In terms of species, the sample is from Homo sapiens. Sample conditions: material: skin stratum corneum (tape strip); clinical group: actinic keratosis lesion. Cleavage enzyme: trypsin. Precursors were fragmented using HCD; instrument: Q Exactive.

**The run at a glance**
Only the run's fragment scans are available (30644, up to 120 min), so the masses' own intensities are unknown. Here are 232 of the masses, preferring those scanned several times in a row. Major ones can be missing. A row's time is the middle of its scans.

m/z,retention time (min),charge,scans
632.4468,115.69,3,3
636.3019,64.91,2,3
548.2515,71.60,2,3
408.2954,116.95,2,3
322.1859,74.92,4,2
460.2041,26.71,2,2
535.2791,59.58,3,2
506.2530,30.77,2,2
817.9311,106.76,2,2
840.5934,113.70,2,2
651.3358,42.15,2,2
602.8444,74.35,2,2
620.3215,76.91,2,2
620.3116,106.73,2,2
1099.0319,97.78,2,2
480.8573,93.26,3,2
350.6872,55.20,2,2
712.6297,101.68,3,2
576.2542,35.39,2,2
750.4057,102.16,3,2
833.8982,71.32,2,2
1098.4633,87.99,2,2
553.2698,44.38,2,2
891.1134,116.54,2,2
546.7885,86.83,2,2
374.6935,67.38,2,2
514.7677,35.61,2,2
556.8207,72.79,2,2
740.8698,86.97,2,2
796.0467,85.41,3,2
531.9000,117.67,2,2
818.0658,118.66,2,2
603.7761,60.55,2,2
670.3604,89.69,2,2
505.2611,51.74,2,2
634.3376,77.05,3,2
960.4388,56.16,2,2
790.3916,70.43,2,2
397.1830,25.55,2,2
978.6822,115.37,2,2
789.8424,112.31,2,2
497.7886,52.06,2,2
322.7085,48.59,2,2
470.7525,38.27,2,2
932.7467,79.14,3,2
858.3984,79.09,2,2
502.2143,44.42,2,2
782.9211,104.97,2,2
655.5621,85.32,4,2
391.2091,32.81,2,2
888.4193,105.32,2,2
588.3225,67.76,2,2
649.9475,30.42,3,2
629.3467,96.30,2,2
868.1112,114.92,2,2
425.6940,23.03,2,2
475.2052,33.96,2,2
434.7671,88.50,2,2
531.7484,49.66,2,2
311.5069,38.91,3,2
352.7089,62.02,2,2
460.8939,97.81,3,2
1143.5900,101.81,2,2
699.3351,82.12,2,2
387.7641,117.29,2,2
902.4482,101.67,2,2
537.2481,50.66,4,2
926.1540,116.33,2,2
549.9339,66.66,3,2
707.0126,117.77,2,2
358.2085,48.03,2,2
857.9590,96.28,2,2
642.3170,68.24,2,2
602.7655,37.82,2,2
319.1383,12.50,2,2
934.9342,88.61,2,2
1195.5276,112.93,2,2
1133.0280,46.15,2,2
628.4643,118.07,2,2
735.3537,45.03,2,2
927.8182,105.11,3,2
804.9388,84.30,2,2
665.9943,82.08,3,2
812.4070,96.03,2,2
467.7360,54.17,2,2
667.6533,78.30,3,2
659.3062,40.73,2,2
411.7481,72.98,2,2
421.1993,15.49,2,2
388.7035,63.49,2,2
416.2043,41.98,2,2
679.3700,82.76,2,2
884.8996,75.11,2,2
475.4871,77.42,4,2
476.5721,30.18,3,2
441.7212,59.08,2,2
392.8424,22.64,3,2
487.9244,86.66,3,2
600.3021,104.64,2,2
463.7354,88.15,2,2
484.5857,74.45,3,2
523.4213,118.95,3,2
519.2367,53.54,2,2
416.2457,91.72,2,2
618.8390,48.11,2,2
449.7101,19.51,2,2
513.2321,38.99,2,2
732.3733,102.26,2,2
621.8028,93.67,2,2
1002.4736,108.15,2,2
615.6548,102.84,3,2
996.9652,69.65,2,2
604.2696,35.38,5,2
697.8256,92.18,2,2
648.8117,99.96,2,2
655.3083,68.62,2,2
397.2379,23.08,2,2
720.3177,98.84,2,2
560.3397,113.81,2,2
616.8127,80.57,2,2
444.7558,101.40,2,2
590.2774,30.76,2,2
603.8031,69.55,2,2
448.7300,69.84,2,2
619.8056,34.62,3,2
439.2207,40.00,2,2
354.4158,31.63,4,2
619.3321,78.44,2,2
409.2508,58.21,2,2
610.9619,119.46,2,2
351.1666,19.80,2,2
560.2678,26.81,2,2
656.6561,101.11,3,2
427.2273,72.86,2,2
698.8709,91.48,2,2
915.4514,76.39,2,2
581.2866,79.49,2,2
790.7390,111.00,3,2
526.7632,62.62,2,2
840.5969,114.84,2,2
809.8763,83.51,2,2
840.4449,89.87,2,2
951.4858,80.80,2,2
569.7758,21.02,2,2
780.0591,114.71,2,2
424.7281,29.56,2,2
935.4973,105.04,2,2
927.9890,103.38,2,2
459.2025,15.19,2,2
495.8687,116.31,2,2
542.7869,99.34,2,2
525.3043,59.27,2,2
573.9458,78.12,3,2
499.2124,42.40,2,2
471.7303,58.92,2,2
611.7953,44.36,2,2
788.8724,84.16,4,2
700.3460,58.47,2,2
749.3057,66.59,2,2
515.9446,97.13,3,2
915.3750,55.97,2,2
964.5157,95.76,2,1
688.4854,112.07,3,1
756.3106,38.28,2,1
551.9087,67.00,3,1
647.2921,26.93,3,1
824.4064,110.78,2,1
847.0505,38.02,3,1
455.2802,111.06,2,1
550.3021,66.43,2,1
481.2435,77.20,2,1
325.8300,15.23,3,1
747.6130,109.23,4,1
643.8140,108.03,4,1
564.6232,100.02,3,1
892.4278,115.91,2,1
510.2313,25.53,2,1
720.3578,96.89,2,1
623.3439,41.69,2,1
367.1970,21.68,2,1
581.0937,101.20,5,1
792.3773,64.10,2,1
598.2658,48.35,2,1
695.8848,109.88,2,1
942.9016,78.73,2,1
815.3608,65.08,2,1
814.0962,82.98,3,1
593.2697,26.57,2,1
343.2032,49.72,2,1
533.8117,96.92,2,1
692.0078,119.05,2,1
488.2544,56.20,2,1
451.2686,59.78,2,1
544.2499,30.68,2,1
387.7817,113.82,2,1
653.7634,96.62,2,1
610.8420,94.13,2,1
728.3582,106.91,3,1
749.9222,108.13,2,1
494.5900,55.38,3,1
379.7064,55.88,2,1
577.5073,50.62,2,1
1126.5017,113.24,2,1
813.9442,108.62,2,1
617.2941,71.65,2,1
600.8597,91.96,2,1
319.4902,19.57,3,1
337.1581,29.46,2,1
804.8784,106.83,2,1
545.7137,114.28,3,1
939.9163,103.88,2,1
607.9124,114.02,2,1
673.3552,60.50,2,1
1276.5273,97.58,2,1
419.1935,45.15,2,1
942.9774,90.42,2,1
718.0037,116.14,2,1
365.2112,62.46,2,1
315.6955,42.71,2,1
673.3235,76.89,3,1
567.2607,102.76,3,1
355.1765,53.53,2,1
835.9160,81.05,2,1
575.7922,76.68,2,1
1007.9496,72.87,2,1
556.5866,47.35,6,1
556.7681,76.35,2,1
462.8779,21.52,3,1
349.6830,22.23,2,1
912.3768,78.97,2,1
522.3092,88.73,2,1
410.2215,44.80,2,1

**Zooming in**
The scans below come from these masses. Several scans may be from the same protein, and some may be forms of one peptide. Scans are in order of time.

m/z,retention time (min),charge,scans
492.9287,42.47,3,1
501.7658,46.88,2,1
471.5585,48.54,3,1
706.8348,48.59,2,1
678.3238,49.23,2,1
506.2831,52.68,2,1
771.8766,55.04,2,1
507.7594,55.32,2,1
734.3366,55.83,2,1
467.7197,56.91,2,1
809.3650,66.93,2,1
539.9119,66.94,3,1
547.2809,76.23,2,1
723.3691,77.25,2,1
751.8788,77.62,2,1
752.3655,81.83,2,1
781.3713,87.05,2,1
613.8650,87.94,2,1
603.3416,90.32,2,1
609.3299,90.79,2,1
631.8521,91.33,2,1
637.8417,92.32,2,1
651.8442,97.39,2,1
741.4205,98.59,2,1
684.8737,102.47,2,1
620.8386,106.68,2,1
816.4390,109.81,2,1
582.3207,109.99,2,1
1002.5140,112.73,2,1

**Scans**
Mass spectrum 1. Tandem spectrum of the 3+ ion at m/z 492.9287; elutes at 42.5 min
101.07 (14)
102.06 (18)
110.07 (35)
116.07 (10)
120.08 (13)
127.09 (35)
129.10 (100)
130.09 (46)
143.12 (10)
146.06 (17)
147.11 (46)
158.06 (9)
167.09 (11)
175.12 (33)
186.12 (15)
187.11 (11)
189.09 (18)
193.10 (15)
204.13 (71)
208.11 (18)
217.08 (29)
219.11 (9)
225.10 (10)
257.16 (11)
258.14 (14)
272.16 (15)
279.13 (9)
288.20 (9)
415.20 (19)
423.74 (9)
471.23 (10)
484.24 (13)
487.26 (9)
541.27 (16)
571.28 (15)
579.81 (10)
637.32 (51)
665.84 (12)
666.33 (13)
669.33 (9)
Sequences that fit:
1. [Carbamidomethyl]-RPRPPNAPSQDGK | very weak
Identified fragments: y1 at 147.11, y2 at 204.13, b7++ at 423.74, b10++ at 579.81, b11++ at 637.32, b12++ at 665.84, y1-H2O at 129.10, y1-NH3 at 130.09, y2-H2O at 186.12, y2-NH3 at 187.11, precursor-NH3+++ at 487.26, immonium Q at 101.07, b12++ iso1 at 666.33

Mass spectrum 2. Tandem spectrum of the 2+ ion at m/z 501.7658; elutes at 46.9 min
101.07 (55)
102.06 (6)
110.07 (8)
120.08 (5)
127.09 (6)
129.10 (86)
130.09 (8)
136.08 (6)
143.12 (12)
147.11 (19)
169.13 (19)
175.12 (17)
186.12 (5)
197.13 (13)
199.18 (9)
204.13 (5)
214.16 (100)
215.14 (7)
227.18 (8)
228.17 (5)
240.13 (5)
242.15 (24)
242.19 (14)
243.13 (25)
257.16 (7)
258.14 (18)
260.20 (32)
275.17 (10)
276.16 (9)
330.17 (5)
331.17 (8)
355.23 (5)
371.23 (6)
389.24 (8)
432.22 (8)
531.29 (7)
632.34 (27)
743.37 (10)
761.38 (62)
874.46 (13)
Sequences that fit:
1. [Carbamidomethyl]-ALETVQER | moderate
Identified fragments: y1 at 175.12, y3 at 432.22, y4 at 531.29, y5 at 632.34, y6 at 761.38, y7 at 874.46, b2 at 242.15, y6-H2O at 743.37, a1 at 101.07, a2 at 214.16, internal-LE-CO at 215.14, internal-LE at 243.13, internal-ETV at 330.17, immonium E at 102.06

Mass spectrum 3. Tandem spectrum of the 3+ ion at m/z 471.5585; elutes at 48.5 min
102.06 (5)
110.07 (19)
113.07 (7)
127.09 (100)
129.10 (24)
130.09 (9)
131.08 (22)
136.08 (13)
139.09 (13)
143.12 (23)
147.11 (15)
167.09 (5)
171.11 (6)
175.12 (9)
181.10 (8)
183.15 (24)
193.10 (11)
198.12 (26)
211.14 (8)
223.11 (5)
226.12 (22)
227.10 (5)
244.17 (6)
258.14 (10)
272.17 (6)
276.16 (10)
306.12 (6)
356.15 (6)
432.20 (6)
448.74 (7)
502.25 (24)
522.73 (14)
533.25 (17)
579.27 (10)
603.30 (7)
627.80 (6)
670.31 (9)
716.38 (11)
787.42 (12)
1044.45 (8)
Sequences that fit: no reliable match

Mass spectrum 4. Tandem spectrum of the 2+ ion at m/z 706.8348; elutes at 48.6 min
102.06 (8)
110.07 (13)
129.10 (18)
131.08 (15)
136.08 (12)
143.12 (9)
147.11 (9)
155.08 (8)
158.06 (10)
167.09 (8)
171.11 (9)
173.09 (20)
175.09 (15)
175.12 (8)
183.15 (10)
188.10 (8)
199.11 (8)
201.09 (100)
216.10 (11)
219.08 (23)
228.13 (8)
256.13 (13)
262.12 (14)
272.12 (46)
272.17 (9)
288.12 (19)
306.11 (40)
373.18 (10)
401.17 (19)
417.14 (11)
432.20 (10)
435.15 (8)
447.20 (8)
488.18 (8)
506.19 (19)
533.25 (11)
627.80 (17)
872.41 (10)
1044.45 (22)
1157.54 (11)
Sequences that fit:
1. [Carbamidomethyl]-TPLGDTTHTC[Carbamidomethyl]PR | strong
Identified fragments: y1 at 175.12, y2 at 272.17, y3 at 432.20, y4 at 533.25, y7 at 872.41, y9 at 1044.45, y10 at 1157.54, y11++ at 627.80, b2 at 256.13, a1 at 131.08, a2 at 228.13, immonium H at 110.07

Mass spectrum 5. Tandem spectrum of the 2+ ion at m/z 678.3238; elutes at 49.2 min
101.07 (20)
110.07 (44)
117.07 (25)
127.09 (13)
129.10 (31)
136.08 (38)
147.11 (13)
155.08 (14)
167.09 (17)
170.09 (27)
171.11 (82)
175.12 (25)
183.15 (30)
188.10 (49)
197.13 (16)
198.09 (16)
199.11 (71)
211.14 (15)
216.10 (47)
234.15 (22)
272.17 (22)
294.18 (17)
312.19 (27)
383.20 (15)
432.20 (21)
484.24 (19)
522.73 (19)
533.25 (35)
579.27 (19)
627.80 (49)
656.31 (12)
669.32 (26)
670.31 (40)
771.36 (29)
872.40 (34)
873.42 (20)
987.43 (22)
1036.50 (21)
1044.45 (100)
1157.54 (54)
Relative to scan 4, this peptide measures about 57.02 Da lighter. The peaks in common include scan 4's y1, y2, y3, y4, y7, y9, y10 and y11++. Moved by the same mass: that scan's b2 to 199.11.
Sequences that fit:
1. TPLGDTTHTC[Carbamidomethyl]PR | very strong
Identified fragments: y1 at 175.12, y2 at 272.17, y3 at 432.20, y4 at 533.25, y5 at 670.31, y6 at 771.36, y7 at 872.40, y8 at 987.43, y9 at 1044.45, y9++ at 522.73, y10 at 1157.54, y10++ at 579.27, y11++ at 627.80, b2 at 199.11, b3 at 312.19, b5 at 484.24, b3-H2O at 294.18, a2 at 171.11, precursor-H2O++ at 669.32, internal-PL-CO at 183.15, internal-PL at 211.14, internal-PLGD at 383.20, immonium H at 110.07

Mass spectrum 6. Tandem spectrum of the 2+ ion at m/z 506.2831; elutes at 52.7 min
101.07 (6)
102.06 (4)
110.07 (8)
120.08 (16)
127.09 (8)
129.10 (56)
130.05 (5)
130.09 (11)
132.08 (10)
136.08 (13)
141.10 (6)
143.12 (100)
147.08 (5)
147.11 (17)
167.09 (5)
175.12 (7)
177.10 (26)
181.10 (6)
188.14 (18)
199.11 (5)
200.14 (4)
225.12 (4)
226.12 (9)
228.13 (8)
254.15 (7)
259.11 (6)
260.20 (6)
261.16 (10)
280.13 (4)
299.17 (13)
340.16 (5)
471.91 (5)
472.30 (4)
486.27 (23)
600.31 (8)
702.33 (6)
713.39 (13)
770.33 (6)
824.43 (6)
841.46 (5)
Sequences that fit:
1. [Carbamidomethyl]-IQINPQNK | strong
Identified fragments: y1 at 147.11, y2 at 261.16, y4 at 486.27, y5 at 600.31, y6 at 713.39, y7 at 841.46, b2 at 299.17, y1-H2O at 129.10, y1-NH3 at 130.09, y7-NH3 at 824.43, a1 at 143.12, internal-IN-CO at 200.14, internal-PQ at 226.12, internal-IN at 228.13, internal-NPQ at 340.16, immonium Q at 101.07

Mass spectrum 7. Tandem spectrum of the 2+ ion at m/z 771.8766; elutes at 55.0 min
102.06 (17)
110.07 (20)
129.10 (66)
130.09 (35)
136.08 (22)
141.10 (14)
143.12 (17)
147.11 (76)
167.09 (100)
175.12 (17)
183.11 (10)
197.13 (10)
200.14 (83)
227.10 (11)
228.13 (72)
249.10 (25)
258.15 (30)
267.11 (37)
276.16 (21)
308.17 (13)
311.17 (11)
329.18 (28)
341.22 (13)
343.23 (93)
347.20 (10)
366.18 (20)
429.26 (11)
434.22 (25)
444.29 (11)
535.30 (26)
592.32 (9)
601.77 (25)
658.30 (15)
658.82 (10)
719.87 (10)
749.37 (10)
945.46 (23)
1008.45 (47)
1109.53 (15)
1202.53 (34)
Sequences that fit:
1. NIIH[Carbamidomethyl]GSDSVESAEK | strong
Identified fragments: y1 at 147.11, y2 at 276.16, y3 at 347.20, y4 at 434.22, y7 at 749.37, y10 at 1008.45, y11 at 1202.53, y11++ at 601.77, y12++ at 658.30, b2 at 228.13, b3 at 341.22, b4 at 535.30, b5 at 592.32, b10 at 1109.53, y1-H2O at 129.10, y1-NH3 at 130.09, y2-H2O at 258.15, y3-H2O at 329.18, y7-H2O++ at 366.18, a2 at 200.14, internal-IH[Carbamidomethyl] at 308.17, immonium E at 102.06, immonium H at 110.07

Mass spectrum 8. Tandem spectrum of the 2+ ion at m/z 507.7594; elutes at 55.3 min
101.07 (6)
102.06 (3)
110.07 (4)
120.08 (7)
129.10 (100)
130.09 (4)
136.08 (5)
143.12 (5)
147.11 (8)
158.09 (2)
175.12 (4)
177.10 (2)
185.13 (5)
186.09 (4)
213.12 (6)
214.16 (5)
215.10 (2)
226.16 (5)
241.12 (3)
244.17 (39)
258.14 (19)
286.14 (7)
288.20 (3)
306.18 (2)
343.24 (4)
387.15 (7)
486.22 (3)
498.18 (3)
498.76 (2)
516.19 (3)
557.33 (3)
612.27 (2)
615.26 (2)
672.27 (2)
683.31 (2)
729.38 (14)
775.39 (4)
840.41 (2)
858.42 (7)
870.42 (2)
Sequences that fit:
1. [Carbamidomethyl]-VEGDVDVPK | strong
Identified fragments: y1 at 147.11, y2 at 244.17, y3 at 343.24, y5 at 557.33, y7 at 729.38, y8 at 858.42, b2 at 286.14, y1-NH3 at 130.09, y2-H2O at 226.16, y8-H2O at 840.41, a1 at 129.10, a2 at 258.14, internal-DV at 215.10, internal-GDVD at 387.15, immonium E at 102.06

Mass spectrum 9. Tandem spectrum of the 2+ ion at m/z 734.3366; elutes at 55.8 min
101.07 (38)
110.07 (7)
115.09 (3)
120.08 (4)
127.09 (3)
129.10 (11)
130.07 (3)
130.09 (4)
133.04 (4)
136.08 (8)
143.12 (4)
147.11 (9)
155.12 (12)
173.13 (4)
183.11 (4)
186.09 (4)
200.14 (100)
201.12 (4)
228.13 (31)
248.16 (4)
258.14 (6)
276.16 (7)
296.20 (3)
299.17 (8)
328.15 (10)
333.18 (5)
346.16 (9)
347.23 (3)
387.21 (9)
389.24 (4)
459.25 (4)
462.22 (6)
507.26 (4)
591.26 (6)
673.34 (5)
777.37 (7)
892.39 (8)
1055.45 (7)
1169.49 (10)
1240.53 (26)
Sequences that fit:
1. [Carbamidomethyl]-AVANYDSVEEGEK | moderate
Identified fragments: y1 at 147.11, y2 at 276.16, y3 at 333.18, y4 at 462.22, y5 at 591.26, y7 at 777.37, y8 at 892.39, y9 at 1055.45, y10 at 1169.49, y11 at 1240.53, b2 at 228.13, b3 at 299.17, y1-H2O at 129.10, y1-NH3 at 130.09, y2-H2O at 258.14, a1 at 101.07, a2 at 200.14, internal-AN at 186.09, immonium Y at 136.08

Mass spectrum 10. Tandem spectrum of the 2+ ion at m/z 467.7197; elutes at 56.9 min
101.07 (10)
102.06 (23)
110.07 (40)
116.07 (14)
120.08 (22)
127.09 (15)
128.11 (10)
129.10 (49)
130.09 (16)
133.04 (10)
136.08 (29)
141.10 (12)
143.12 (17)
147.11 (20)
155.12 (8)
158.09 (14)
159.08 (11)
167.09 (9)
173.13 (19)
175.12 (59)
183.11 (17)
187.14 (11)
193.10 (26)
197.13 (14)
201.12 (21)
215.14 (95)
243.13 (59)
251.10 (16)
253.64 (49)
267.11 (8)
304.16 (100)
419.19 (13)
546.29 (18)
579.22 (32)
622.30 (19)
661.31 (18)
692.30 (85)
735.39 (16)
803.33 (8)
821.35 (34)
Sequences that fit:
1. LELC[Carbamidomethyl]DER | strong
Identified fragments: y1 at 175.12, y2 at 304.16, y3 at 419.19, y4 at 579.22, y5 at 692.30, y6 at 821.35, b2 at 243.13, y1-NH3 at 158.09, y6-H2O at 803.33, a2 at 215.14, immonium E at 102.06, immonium C(cam) at 133.04

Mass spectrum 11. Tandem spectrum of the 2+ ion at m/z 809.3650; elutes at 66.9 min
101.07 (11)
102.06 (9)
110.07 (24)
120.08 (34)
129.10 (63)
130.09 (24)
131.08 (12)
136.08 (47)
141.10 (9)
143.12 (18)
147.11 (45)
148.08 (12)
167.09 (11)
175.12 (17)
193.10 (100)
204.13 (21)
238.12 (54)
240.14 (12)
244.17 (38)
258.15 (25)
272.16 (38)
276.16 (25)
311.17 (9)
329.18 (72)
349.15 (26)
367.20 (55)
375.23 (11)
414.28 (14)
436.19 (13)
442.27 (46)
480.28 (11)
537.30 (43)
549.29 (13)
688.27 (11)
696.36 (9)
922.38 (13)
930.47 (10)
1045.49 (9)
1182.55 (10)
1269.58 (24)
Sequences that fit:
1. [Carbamidomethyl]-YQSHDYAFSSVEK | moderate
Identified fragments: y1 at 147.11, y2 at 276.16, y3 at 375.23, y5 at 549.29, y6 at 696.36, y8 at 930.47, y9 at 1045.49, y10 at 1182.55, y11 at 1269.58, b2 at 349.15, b3 at 436.19, b5 at 688.27, b7 at 922.38, y1-H2O at 129.10, y1-NH3 at 130.09, y2-H2O at 258.15, a1 at 193.10, immonium Q at 101.07, immonium E at 102.06, immonium H at 110.07, immonium F at 120.08, immonium Y at 136.08

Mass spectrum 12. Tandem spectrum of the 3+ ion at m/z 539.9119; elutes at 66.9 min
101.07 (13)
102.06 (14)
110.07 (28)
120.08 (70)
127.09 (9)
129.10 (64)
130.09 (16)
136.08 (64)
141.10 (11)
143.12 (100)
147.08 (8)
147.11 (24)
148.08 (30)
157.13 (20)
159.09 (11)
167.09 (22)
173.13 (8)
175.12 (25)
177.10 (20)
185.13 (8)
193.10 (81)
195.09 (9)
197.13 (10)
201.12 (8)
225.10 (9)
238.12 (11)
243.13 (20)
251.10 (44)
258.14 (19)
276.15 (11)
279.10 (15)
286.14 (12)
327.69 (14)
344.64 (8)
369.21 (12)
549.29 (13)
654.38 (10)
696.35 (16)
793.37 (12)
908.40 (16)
Sequences that fit:
1. [Carbamidomethyl]-YQSHDYAFSSVEK | very weak
2. YQSH[Carbamidomethyl]DYAFSSVEK | very weak
Too few site-determining ions to place the modification firmly.
Identified fragments (best match): y1 at 147.11, y2 at 276.15, y5 at 549.29, y6 at 696.35, b5++ at 344.64, y1-H2O at 129.10, y1-NH3 at 130.09, y2-H2O at 258.14, a1 at 193.10, immonium Q at 101.07, immonium E at 102.06, immonium H at 110.07, immonium F at 120.08, immonium Y at 136.08

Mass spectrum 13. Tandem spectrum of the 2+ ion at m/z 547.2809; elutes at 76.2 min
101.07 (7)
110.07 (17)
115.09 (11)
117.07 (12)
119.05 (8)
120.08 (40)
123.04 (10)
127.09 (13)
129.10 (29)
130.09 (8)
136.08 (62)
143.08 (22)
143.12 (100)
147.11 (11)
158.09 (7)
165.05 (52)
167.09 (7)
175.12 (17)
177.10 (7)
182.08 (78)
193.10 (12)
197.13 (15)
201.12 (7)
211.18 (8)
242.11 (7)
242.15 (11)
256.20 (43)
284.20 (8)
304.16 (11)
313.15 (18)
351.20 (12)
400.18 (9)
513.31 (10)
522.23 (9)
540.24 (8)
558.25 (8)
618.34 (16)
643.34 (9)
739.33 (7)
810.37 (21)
Sequences that fit:
1. [Carbamidomethyl]-LLASADDFGK | moderate
Identified fragments: y1 at 147.11, y3 at 351.20, y7 at 739.33, y8 at 810.37, b2 at 284.20, y1-H2O at 129.10, y1-NH3 at 130.09, a1 at 143.12, a2 at 256.20, immonium F at 120.08

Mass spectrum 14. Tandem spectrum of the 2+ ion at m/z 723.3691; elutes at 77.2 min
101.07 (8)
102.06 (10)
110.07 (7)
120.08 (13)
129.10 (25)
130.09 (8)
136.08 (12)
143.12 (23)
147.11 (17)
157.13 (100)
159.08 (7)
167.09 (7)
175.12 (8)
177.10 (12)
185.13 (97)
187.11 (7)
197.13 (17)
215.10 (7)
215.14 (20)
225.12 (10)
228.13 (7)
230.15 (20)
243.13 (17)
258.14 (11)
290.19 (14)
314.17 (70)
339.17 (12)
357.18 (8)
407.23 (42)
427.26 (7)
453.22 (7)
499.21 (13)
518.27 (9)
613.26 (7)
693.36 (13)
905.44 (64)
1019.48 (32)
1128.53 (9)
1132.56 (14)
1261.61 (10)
Sequences that fit:
1. AIEINPDSAQPYK | very strong
Identified fragments: y1 at 147.11, y3 at 407.23, y6 at 693.36, y8 at 905.44, y8++ at 453.22, y9 at 1019.48, y10 at 1132.56, y11 at 1261.61, b2 at 185.13, b3 at 314.17, b4 at 427.26, y1-H2O at 129.10, y1-NH3 at 130.09, y4-NH3 at 518.27, a2 at 157.13, internal-SA at 159.08, internal-IE-CO at 215.14, internal-IE-H2O at 225.12, internal-IN at 228.13, internal-IE at 243.13, internal-EIN-H2O at 339.17, internal-EIN at 357.18, internal-PDSAQ at 499.21, immonium Q at 101.07, immonium E at 102.06, immonium Y at 136.08

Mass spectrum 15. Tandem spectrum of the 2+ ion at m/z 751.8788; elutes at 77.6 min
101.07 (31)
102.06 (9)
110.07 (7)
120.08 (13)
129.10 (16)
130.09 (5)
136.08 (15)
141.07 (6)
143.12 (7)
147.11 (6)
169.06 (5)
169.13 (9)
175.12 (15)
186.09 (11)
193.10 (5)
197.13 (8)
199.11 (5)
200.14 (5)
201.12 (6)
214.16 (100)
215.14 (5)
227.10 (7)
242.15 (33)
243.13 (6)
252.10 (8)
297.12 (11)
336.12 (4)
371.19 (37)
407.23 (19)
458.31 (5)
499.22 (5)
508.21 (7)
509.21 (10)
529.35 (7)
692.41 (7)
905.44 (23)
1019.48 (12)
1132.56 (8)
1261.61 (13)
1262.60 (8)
Compared with scan 14, this peptide measures about 57.02 Da heavier. Recurring here: that scan's y1, y3, y8, y9, y10 and y11. Shifted by that mass: scan 14's b2 to 242.15, b3 to 371.19.
Sequences that fit:
1. [Carbamidomethyl]-AIEINPDSAQPYK | moderate
Identified fragments: y1 at 147.11, y3 at 407.23, y8 at 905.44, y9 at 1019.48, y10 at 1132.56, y11 at 1261.61, b2 at 242.15, b3 at 371.19, y1-H2O at 129.10, y1-NH3 at 130.09, a1 at 101.07, a2 at 214.16, internal-PDSAQ at 499.22, immonium E at 102.06, immonium Y at 136.08

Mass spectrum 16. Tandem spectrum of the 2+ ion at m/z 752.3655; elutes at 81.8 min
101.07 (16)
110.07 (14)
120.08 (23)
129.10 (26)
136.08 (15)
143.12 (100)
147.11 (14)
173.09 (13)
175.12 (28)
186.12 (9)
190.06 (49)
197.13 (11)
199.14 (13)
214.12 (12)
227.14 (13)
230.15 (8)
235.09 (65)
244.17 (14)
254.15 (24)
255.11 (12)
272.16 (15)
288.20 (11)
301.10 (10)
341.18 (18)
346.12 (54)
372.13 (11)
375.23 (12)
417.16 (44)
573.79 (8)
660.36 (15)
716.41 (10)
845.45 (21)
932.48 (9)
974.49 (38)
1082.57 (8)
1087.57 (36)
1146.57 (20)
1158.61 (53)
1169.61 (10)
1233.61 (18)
Sequences that fit:
1. [Carbamidomethyl]-C[Carbamidomethyl]QALEENNLSLR | moderate
Identified fragments: y1 at 175.12, y2 at 288.20, y3 at 375.23, y6 at 716.41, y7 at 845.45, y8 at 974.49, y9 at 1087.57, y10 at 1158.61, b2 at 346.12, b3 at 417.16, a1 at 190.06, immonium Q at 101.07

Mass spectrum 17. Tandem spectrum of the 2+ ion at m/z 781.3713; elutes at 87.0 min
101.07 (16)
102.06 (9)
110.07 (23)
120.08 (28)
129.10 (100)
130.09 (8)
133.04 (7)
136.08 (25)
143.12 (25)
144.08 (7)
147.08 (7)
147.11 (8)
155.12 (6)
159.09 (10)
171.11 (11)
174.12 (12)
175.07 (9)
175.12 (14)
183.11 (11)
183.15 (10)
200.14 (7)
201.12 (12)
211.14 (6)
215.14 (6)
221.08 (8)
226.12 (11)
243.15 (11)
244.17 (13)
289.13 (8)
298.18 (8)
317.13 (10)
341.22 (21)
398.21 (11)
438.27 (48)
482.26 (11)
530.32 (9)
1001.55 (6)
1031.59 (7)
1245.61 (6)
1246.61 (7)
Sequences that fit:
1. [Carbamidomethyl]-VC[Carbamidomethyl]EDGPVFYPPPK | strong
Identified fragments: y1 at 147.11, y2 at 244.17, y3 at 341.22, y4 at 438.27, y9 at 1001.55, y11 at 1245.61, b2 at 317.13, y1-NH3 at 130.09, a1 at 129.10, a2 at 289.13, immonium E at 102.06, immonium F at 120.08, immonium C(cam) at 133.04, immonium Y at 136.08, y11 iso1 at 1246.61

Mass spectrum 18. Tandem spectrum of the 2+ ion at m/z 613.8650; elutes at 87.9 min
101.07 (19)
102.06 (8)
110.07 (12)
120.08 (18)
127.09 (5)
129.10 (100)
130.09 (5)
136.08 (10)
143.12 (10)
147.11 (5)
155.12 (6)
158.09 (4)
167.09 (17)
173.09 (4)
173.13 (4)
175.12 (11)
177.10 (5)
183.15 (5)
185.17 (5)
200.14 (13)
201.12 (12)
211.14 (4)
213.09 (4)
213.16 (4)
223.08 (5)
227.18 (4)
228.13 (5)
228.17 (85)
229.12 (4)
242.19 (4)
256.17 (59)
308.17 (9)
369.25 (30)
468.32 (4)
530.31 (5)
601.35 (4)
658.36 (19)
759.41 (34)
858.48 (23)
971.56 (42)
Sequences that fit:
1. [Carbamidomethyl]-VVLVTGAGAGLGR | moderate
Identified fragments: y1 at 175.12, y6 at 530.31, y8 at 658.36, y9 at 759.41, y10 at 858.48, y11 at 971.56, b2 at 256.17, b3 at 369.25, b4 at 468.32, y1-NH3 at 158.09, a1 at 129.10, a2 at 228.17, internal-VT-CO at 173.13, internal-VL-CO at 185.17, internal-VT at 201.12, internal-VL at 213.16, internal-GLG at 228.13

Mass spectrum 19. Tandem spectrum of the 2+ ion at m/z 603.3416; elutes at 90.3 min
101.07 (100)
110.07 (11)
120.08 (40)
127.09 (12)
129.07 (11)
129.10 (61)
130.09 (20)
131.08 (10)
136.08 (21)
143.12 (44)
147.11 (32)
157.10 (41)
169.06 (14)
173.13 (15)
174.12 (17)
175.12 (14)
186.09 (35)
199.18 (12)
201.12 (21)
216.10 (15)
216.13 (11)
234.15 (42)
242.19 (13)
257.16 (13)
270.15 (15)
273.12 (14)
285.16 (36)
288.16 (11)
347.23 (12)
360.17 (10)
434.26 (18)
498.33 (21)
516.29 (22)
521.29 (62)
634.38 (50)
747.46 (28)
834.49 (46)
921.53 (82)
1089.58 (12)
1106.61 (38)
Sequences that fit:
1. VGQSSLLSSLSK | very strong
Identified fragments: y1 at 147.11, y2 at 234.15, y3 at 347.23, y4 at 434.26, y5 at 521.29, y6 at 634.38, y7 at 747.46, y8 at 834.49, y9 at 921.53, y11 at 1106.61, b2 at 157.10, b3 at 285.16, y1-NH3 at 130.09, y2-H2O at 216.13, y10-H2O++ at 516.29, y11-NH3 at 1089.58, a2 at 129.10, a3 at 257.16, internal-SL-CO at 173.13, internal-GQ at 186.09, internal-SL at 201.12, internal-QS at 216.10, internal-SSL-H2O at 270.15, internal-GQS at 273.12, internal-SSL at 288.16, immonium Q at 101.07

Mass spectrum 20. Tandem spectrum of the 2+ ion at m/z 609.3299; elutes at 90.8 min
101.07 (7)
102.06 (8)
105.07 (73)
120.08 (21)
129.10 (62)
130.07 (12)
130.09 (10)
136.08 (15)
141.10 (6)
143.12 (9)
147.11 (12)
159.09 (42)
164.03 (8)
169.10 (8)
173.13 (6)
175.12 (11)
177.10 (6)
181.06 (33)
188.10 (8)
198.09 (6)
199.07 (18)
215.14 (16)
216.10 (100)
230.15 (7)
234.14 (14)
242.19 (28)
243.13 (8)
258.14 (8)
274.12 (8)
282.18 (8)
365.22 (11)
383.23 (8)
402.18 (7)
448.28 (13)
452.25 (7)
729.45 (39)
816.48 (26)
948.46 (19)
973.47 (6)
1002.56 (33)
Sequences that fit:
1. SQWSPALTISK | very strong
Identified fragments: y1 at 147.11, y2 at 234.14, y4 at 448.28, y7 at 729.45, y8 at 816.48, y9 at 1002.56, b2 at 216.10, b3 at 402.18, y1-H2O at 129.10, y1-NH3 at 130.09, b2-H2O at 198.09, b2-NH3 at 199.07, a2 at 188.10, internal-PA-CO at 141.10, internal-PA at 169.10, internal-LT at 215.14, internal-WS at 274.12, internal-PAL at 282.18, internal-PALT at 383.23, immonium Q at 101.07, immonium W at 159.09

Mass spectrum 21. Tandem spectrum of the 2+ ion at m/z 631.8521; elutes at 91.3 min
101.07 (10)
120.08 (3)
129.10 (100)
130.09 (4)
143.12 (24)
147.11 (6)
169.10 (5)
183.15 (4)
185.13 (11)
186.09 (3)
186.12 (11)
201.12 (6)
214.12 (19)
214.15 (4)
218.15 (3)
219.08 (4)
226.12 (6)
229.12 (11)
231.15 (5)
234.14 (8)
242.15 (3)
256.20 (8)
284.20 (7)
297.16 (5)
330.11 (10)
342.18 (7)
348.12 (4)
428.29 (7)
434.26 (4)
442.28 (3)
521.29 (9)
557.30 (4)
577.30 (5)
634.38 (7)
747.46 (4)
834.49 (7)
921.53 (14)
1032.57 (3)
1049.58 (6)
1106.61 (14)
Relative to scan 19, this peptide measures about 57.02 Da heavier. Recurring here: that scan's y2, y4, y5, y6, y7, y8, y9 and y11. Moved by the same mass: that scan's b2 to 214.12, b3 to 342.18.
Sequences that fit:
1. [Carbamidomethyl]-VGQSSLLSSLSK | strong
Identified fragments: y1 at 147.11, y2 at 234.14, y4 at 434.26, y5 at 521.29, y6 at 634.38, y7 at 747.46, y8 at 834.49, y9 at 921.53, y10 at 1049.58, y11 at 1106.61, b2 at 214.12, b3 at 342.18, y1-NH3 at 130.09, y10-NH3 at 1032.57, a1 at 129.10, a2 at 186.12, internal-GQ at 186.09, internal-SL at 201.12, immonium Q at 101.07

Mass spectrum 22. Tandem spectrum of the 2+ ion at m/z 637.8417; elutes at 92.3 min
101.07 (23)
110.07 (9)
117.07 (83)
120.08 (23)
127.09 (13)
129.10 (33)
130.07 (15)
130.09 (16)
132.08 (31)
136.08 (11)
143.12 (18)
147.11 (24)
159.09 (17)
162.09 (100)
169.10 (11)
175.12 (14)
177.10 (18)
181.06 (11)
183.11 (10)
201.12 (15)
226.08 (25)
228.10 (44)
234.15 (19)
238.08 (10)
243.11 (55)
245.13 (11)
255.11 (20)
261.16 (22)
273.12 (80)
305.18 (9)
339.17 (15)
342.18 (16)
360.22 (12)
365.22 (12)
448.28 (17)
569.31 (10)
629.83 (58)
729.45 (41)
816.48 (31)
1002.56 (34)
Relative to scan 20, this peptide measures about 57.02 Da heavier. The peaks in common include that scan's y1, y2, y4, y7, y8 and y9. Moved by the same mass: that scan's b2 to 273.12.
Sequences that fit:
1. [Carbamidomethyl]-SQWSPALTISK | moderate
Identified fragments: y1 at 147.11, y2 at 234.15, y4 at 448.28, y7 at 729.45, y8 at 816.48, y9 at 1002.56, b2 at 273.12, y1-H2O at 129.10, y1-NH3 at 130.09, b2-H2O at 255.11, a1 at 117.07, a2 at 245.13, immonium Q at 101.07, immonium W at 159.09

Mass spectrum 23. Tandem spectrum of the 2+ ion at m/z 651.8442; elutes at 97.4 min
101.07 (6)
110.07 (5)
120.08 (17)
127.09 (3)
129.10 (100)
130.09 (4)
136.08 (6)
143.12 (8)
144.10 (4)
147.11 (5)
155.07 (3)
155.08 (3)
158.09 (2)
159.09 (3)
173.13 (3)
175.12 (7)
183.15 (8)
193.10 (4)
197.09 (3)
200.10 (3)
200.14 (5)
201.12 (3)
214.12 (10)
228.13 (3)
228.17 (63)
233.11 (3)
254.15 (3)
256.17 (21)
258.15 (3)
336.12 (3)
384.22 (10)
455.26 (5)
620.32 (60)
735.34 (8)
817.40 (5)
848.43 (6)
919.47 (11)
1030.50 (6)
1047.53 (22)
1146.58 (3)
Sequences that fit:
1. [Carbamidomethyl]-VVQALDPFNSR | strong
Identified fragments: y1 at 175.12, y5 at 620.32, y6 at 735.34, y7 at 848.43, y8 at 919.47, y9 at 1047.53, y10 at 1146.58, b2 at 256.17, b3 at 384.22, b4 at 455.26, y1-NH3 at 158.09, y9-NH3 at 1030.50, a1 at 129.10, a2 at 228.17, internal-QA at 200.10, internal-VQ-CO at 200.14, internal-VQ at 228.13, immonium Q at 101.07, immonium F at 120.08

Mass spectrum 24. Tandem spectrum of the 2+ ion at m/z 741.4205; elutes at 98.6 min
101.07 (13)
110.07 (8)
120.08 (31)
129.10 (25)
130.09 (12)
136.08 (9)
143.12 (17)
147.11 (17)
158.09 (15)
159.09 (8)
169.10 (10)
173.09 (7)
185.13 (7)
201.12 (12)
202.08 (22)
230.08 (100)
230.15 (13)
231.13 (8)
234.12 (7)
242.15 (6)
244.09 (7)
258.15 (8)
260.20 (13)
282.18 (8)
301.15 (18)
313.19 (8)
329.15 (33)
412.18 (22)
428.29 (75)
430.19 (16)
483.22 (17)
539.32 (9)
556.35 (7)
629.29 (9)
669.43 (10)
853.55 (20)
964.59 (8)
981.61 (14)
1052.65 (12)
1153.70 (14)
Sequences that fit:
1. [Carbamidomethyl]-GDVTAQIALQPALK | moderate
Identified fragments: y1 at 147.11, y2 at 260.20, y4 at 428.29, y5 at 556.35, y6 at 669.43, y8 at 853.55, y9 at 981.61, y10 at 1052.65, y11 at 1153.70, b2 at 230.08, b3 at 329.15, b4 at 430.19, b6 at 629.29, y1-H2O at 129.10, y1-NH3 at 130.09, y5-NH3 at 539.32, y9-NH3 at 964.59, b4-H2O at 412.18, b5-H2O at 483.22, a2 at 202.08, a3 at 301.15, internal-PA at 169.10, internal-TA at 173.09, internal-IA at 185.13, internal-VT at 201.12, internal-QI at 242.15, internal-PAL at 282.18, internal-AQI at 313.19, immonium Q at 101.07

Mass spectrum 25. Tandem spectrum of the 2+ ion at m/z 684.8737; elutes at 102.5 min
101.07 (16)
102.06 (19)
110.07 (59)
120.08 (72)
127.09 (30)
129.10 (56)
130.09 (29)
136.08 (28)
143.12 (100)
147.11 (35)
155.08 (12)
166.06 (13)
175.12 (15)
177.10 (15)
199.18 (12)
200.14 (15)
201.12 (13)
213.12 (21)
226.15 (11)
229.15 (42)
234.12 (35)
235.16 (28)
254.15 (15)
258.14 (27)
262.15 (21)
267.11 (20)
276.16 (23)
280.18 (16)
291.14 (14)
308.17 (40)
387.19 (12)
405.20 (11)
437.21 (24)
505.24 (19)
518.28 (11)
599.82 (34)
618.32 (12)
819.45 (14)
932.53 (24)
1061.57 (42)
Sequences that fit:
1. [Carbamidomethyl]-LHELTSLLEEK | moderate
2. LH[Carbamidomethyl]ELTSLLEEK | very weak
Too few site-determining ions to place the modification firmly.
Identified fragments (best match): y1 at 147.11, y2 at 276.16, y3 at 405.20, y4 at 518.28, y7 at 819.45, y8 at 932.53, y9 at 1061.57, y10++ at 599.82, b2 at 308.17, b3 at 437.21, y1-H2O at 129.10, y1-NH3 at 130.09, y2-H2O at 258.14, y3-H2O at 387.19, a1 at 143.12, a2 at 280.18, internal-SL at 201.12, internal-HE at 267.11, immonium E at 102.06, immonium H at 110.07

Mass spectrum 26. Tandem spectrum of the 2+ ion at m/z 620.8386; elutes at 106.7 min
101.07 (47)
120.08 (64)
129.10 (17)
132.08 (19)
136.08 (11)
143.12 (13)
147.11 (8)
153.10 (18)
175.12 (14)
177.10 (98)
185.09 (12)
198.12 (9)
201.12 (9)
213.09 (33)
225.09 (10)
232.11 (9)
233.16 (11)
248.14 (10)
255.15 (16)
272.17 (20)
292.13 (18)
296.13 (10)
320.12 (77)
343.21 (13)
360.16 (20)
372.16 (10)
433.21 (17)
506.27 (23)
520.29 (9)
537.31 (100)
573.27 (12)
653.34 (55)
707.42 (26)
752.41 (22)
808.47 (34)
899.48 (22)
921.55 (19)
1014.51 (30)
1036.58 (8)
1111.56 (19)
Sequences that fit:
1. [Carbamidomethyl]-FDLTGIPPAPR | strong
Identified fragments: y1 at 175.12, y2 at 272.17, y3 at 343.21, y5 at 537.31, y7 at 707.42, y8 at 808.47, y9 at 921.55, y10 at 1036.58, b2 at 320.12, b3 at 433.21, y2-NH3 at 255.15, y5-NH3 at 520.29, b5-H2O at 573.27, a1 at 177.10, a2 at 292.13, immonium F at 120.08

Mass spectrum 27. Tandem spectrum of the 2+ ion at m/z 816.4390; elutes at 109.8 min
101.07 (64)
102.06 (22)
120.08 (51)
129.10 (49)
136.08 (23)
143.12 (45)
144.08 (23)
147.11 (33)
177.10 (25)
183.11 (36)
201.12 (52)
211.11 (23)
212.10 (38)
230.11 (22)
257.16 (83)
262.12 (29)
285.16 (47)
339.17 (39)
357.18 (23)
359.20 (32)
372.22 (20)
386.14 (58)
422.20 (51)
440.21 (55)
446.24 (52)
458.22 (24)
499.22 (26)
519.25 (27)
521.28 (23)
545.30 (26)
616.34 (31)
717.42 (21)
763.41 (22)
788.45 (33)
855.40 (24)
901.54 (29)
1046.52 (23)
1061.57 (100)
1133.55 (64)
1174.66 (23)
Sequences that fit:
1. EVQTIGQIELC[Carbamidomethyl]LTK | strong
Identified fragments: y1 at 147.11, y4 at 521.28, y6 at 763.41, y9 at 1061.57, y10 at 1174.66, b3 at 357.18, b4 at 458.22, y1-H2O at 129.10, y5-H2O at 616.34, b2-H2O at 211.11, b3-H2O at 339.17, b4-H2O at 440.21, a1 at 102.06, a2 at 201.12, immonium Q at 101.07

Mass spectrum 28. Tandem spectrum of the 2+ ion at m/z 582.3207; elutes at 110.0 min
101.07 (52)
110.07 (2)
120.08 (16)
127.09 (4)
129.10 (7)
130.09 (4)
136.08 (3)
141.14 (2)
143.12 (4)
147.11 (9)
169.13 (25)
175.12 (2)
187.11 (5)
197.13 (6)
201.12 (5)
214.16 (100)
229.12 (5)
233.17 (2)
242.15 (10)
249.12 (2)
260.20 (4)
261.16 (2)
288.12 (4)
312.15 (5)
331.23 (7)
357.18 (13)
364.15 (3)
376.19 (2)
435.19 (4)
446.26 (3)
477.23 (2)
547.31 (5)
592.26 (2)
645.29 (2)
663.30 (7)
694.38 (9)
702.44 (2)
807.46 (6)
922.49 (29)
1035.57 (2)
Sequences that fit:
1. [Carbamidomethyl]-AIDLFTDAIK | strong
Identified fragments: y1 at 147.11, y2 at 260.20, y3 at 331.23, y4 at 446.26, y5 at 547.31, y6 at 694.38, y7 at 807.46, y8 at 922.49, y9 at 1035.57, b2 at 242.15, b3 at 357.18, y1-H2O at 129.10, y1-NH3 at 130.09, a1 at 101.07, a2 at 214.16, internal-ID-CO at 201.12, internal-ID at 229.12, internal-LF-CO at 233.17, internal-FT at 249.12, internal-LF at 261.16, internal-TDA at 288.12, internal-FTD at 364.15, internal-DLF at 376.19, internal-FTDA at 435.19, internal-DLFT at 477.23, immonium F at 120.08

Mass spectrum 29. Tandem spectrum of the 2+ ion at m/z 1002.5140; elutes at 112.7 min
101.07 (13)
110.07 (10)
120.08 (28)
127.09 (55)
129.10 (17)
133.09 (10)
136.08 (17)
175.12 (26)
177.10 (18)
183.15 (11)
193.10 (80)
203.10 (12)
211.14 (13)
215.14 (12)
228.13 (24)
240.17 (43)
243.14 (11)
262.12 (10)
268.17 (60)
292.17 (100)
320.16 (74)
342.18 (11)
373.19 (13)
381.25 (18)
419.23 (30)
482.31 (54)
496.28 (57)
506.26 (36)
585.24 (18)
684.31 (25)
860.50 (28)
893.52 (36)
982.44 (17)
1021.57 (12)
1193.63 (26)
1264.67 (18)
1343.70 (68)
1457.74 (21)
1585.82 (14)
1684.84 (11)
Sequences that fit:
1. [Carbamidomethyl]-YVVQNPEQEPLSQFLR | very weak
Identified fragments: y1 at 175.12, y7 at 860.50, y11 at 1343.70, y12 at 1457.74, b2 at 320.16, b3 at 419.23, a1 at 193.10, a2 at 292.17, internal-PL-CO at 183.15, internal-PL at 211.14, internal-VQ at 228.13, internal-VQN at 342.18, immonium Q at 101.07, immonium F at 120.08, immonium Y at 136.08

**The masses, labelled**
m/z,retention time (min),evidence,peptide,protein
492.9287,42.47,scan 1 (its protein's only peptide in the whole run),[Carbamidomethyl]-RPRPPNAPSQDGK (only a guess),"YBX3, if the peptide is right (rests on one peptide)"
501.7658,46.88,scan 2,[Carbamidomethyl]-ALETVQER (uncertain),"GSDMA, if the peptide is right"
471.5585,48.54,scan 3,unlabelled,-
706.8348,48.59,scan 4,[Carbamidomethyl]-TPLGDTTHTC[Carbamidomethyl]PR,IGHG3
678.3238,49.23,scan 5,TPLGDTTHTC[Carbamidomethyl]PR,IGHG3
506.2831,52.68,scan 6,[Carbamidomethyl]-IQINPQNK,DAD1
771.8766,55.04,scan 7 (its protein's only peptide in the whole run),NIIH[Carbamidomethyl]GSDSVESAEK,NME1 (rests on one peptide)
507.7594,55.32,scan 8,[Carbamidomethyl]-VEGDVDVPK,GSDMA
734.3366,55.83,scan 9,[Carbamidomethyl]-AVANYDSVEEGEK (uncertain),"HSD17B4, if the peptide is right"
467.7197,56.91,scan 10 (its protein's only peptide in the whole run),LELC[Carbamidomethyl]DER,UQCRH (rests on one peptide)
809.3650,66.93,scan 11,[Carbamidomethyl]-YQSHDYAFSSVEK (uncertain),"PCYOX1, if the peptide is right"
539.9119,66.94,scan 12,[Carbamidomethyl]-YQSHDYAFSSVEK (only a guess),"PCYOX1, if the peptide is right"
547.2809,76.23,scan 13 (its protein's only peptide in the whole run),[Carbamidomethyl]-LLASADDFGK (uncertain),"EML2, if the peptide is right (rests on one peptide)"
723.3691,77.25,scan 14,AIEINPDSAQPYK,ST13P4 (or a close relative)
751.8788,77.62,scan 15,[Carbamidomethyl]-AIEINPDSAQPYK (uncertain),"ST13P4 (or a close relative), if the peptide is right"
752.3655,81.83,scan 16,[Carbamidomethyl]-C[Carbamidomethyl]QALEENNLSLR (uncertain),"POF1B, if the peptide is right"
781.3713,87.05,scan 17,[Carbamidomethyl]-VC[Carbamidomethyl]EDGPVFYPPPK,RNASET2
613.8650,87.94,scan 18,[Carbamidomethyl]-VVLVTGAGAGLGR (uncertain),"HSD17B4, if the peptide is right"
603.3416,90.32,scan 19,VGQSSLLSSLSK,GSDMA
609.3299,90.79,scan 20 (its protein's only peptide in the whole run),SQWSPALTISK,UBE2D2 (or a close relative) (rests on one peptide)
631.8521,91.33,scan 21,[Carbamidomethyl]-VGQSSLLSSLSK,GSDMA
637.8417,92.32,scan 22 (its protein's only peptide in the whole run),[Carbamidomethyl]-SQWSPALTISK (uncertain),"UBE2D2 (or a close relative), if the peptide is right (rests on one peptide)"
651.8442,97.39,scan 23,[Carbamidomethyl]-VVQALDPFNSR,POF1B
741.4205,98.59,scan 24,[Carbamidomethyl]-GDVTAQIALQPALK (uncertain),"SOD2, if the peptide is right"
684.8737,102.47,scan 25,[Carbamidomethyl]-LHELTSLLEEK (uncertain),"POF1B, if the peptide is right"
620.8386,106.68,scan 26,[Carbamidomethyl]-FDLTGIPPAPR,HSPA5 (or a close relative)
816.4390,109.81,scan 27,EVQTIGQIELC[Carbamidomethyl]LTK,RNASET2
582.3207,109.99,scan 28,[Carbamidomethyl]-AIDLFTDAIK,ST13P4 (or a close relative)
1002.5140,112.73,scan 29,[Carbamidomethyl]-YVVQNPEQEPLSQFLR (only a guess),"POF1B, if the peptide is right"

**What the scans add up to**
- Scans 8, 19 and 21: 2 peptides of Gasdermin-A (GSDMA, Q96QA5). These scans cover residues 89-97 and 277-288 of its 445 residues. Scan 2 may belong here too.
- Scans 14 and 28: 2 peptides of Putative protein FAM10A4 (ST13P4, Q8IZP2). These scans cover residues 129-138 and 170-182 of its 240 residues. Each could also come from a close relative. Scan 15 may belong here too.
- Scans 17 and 27: 2 peptides of Ribonuclease T2 (RNASET2, O00584). These scans cover residues 192-205 and 240-252 of its 256 residues.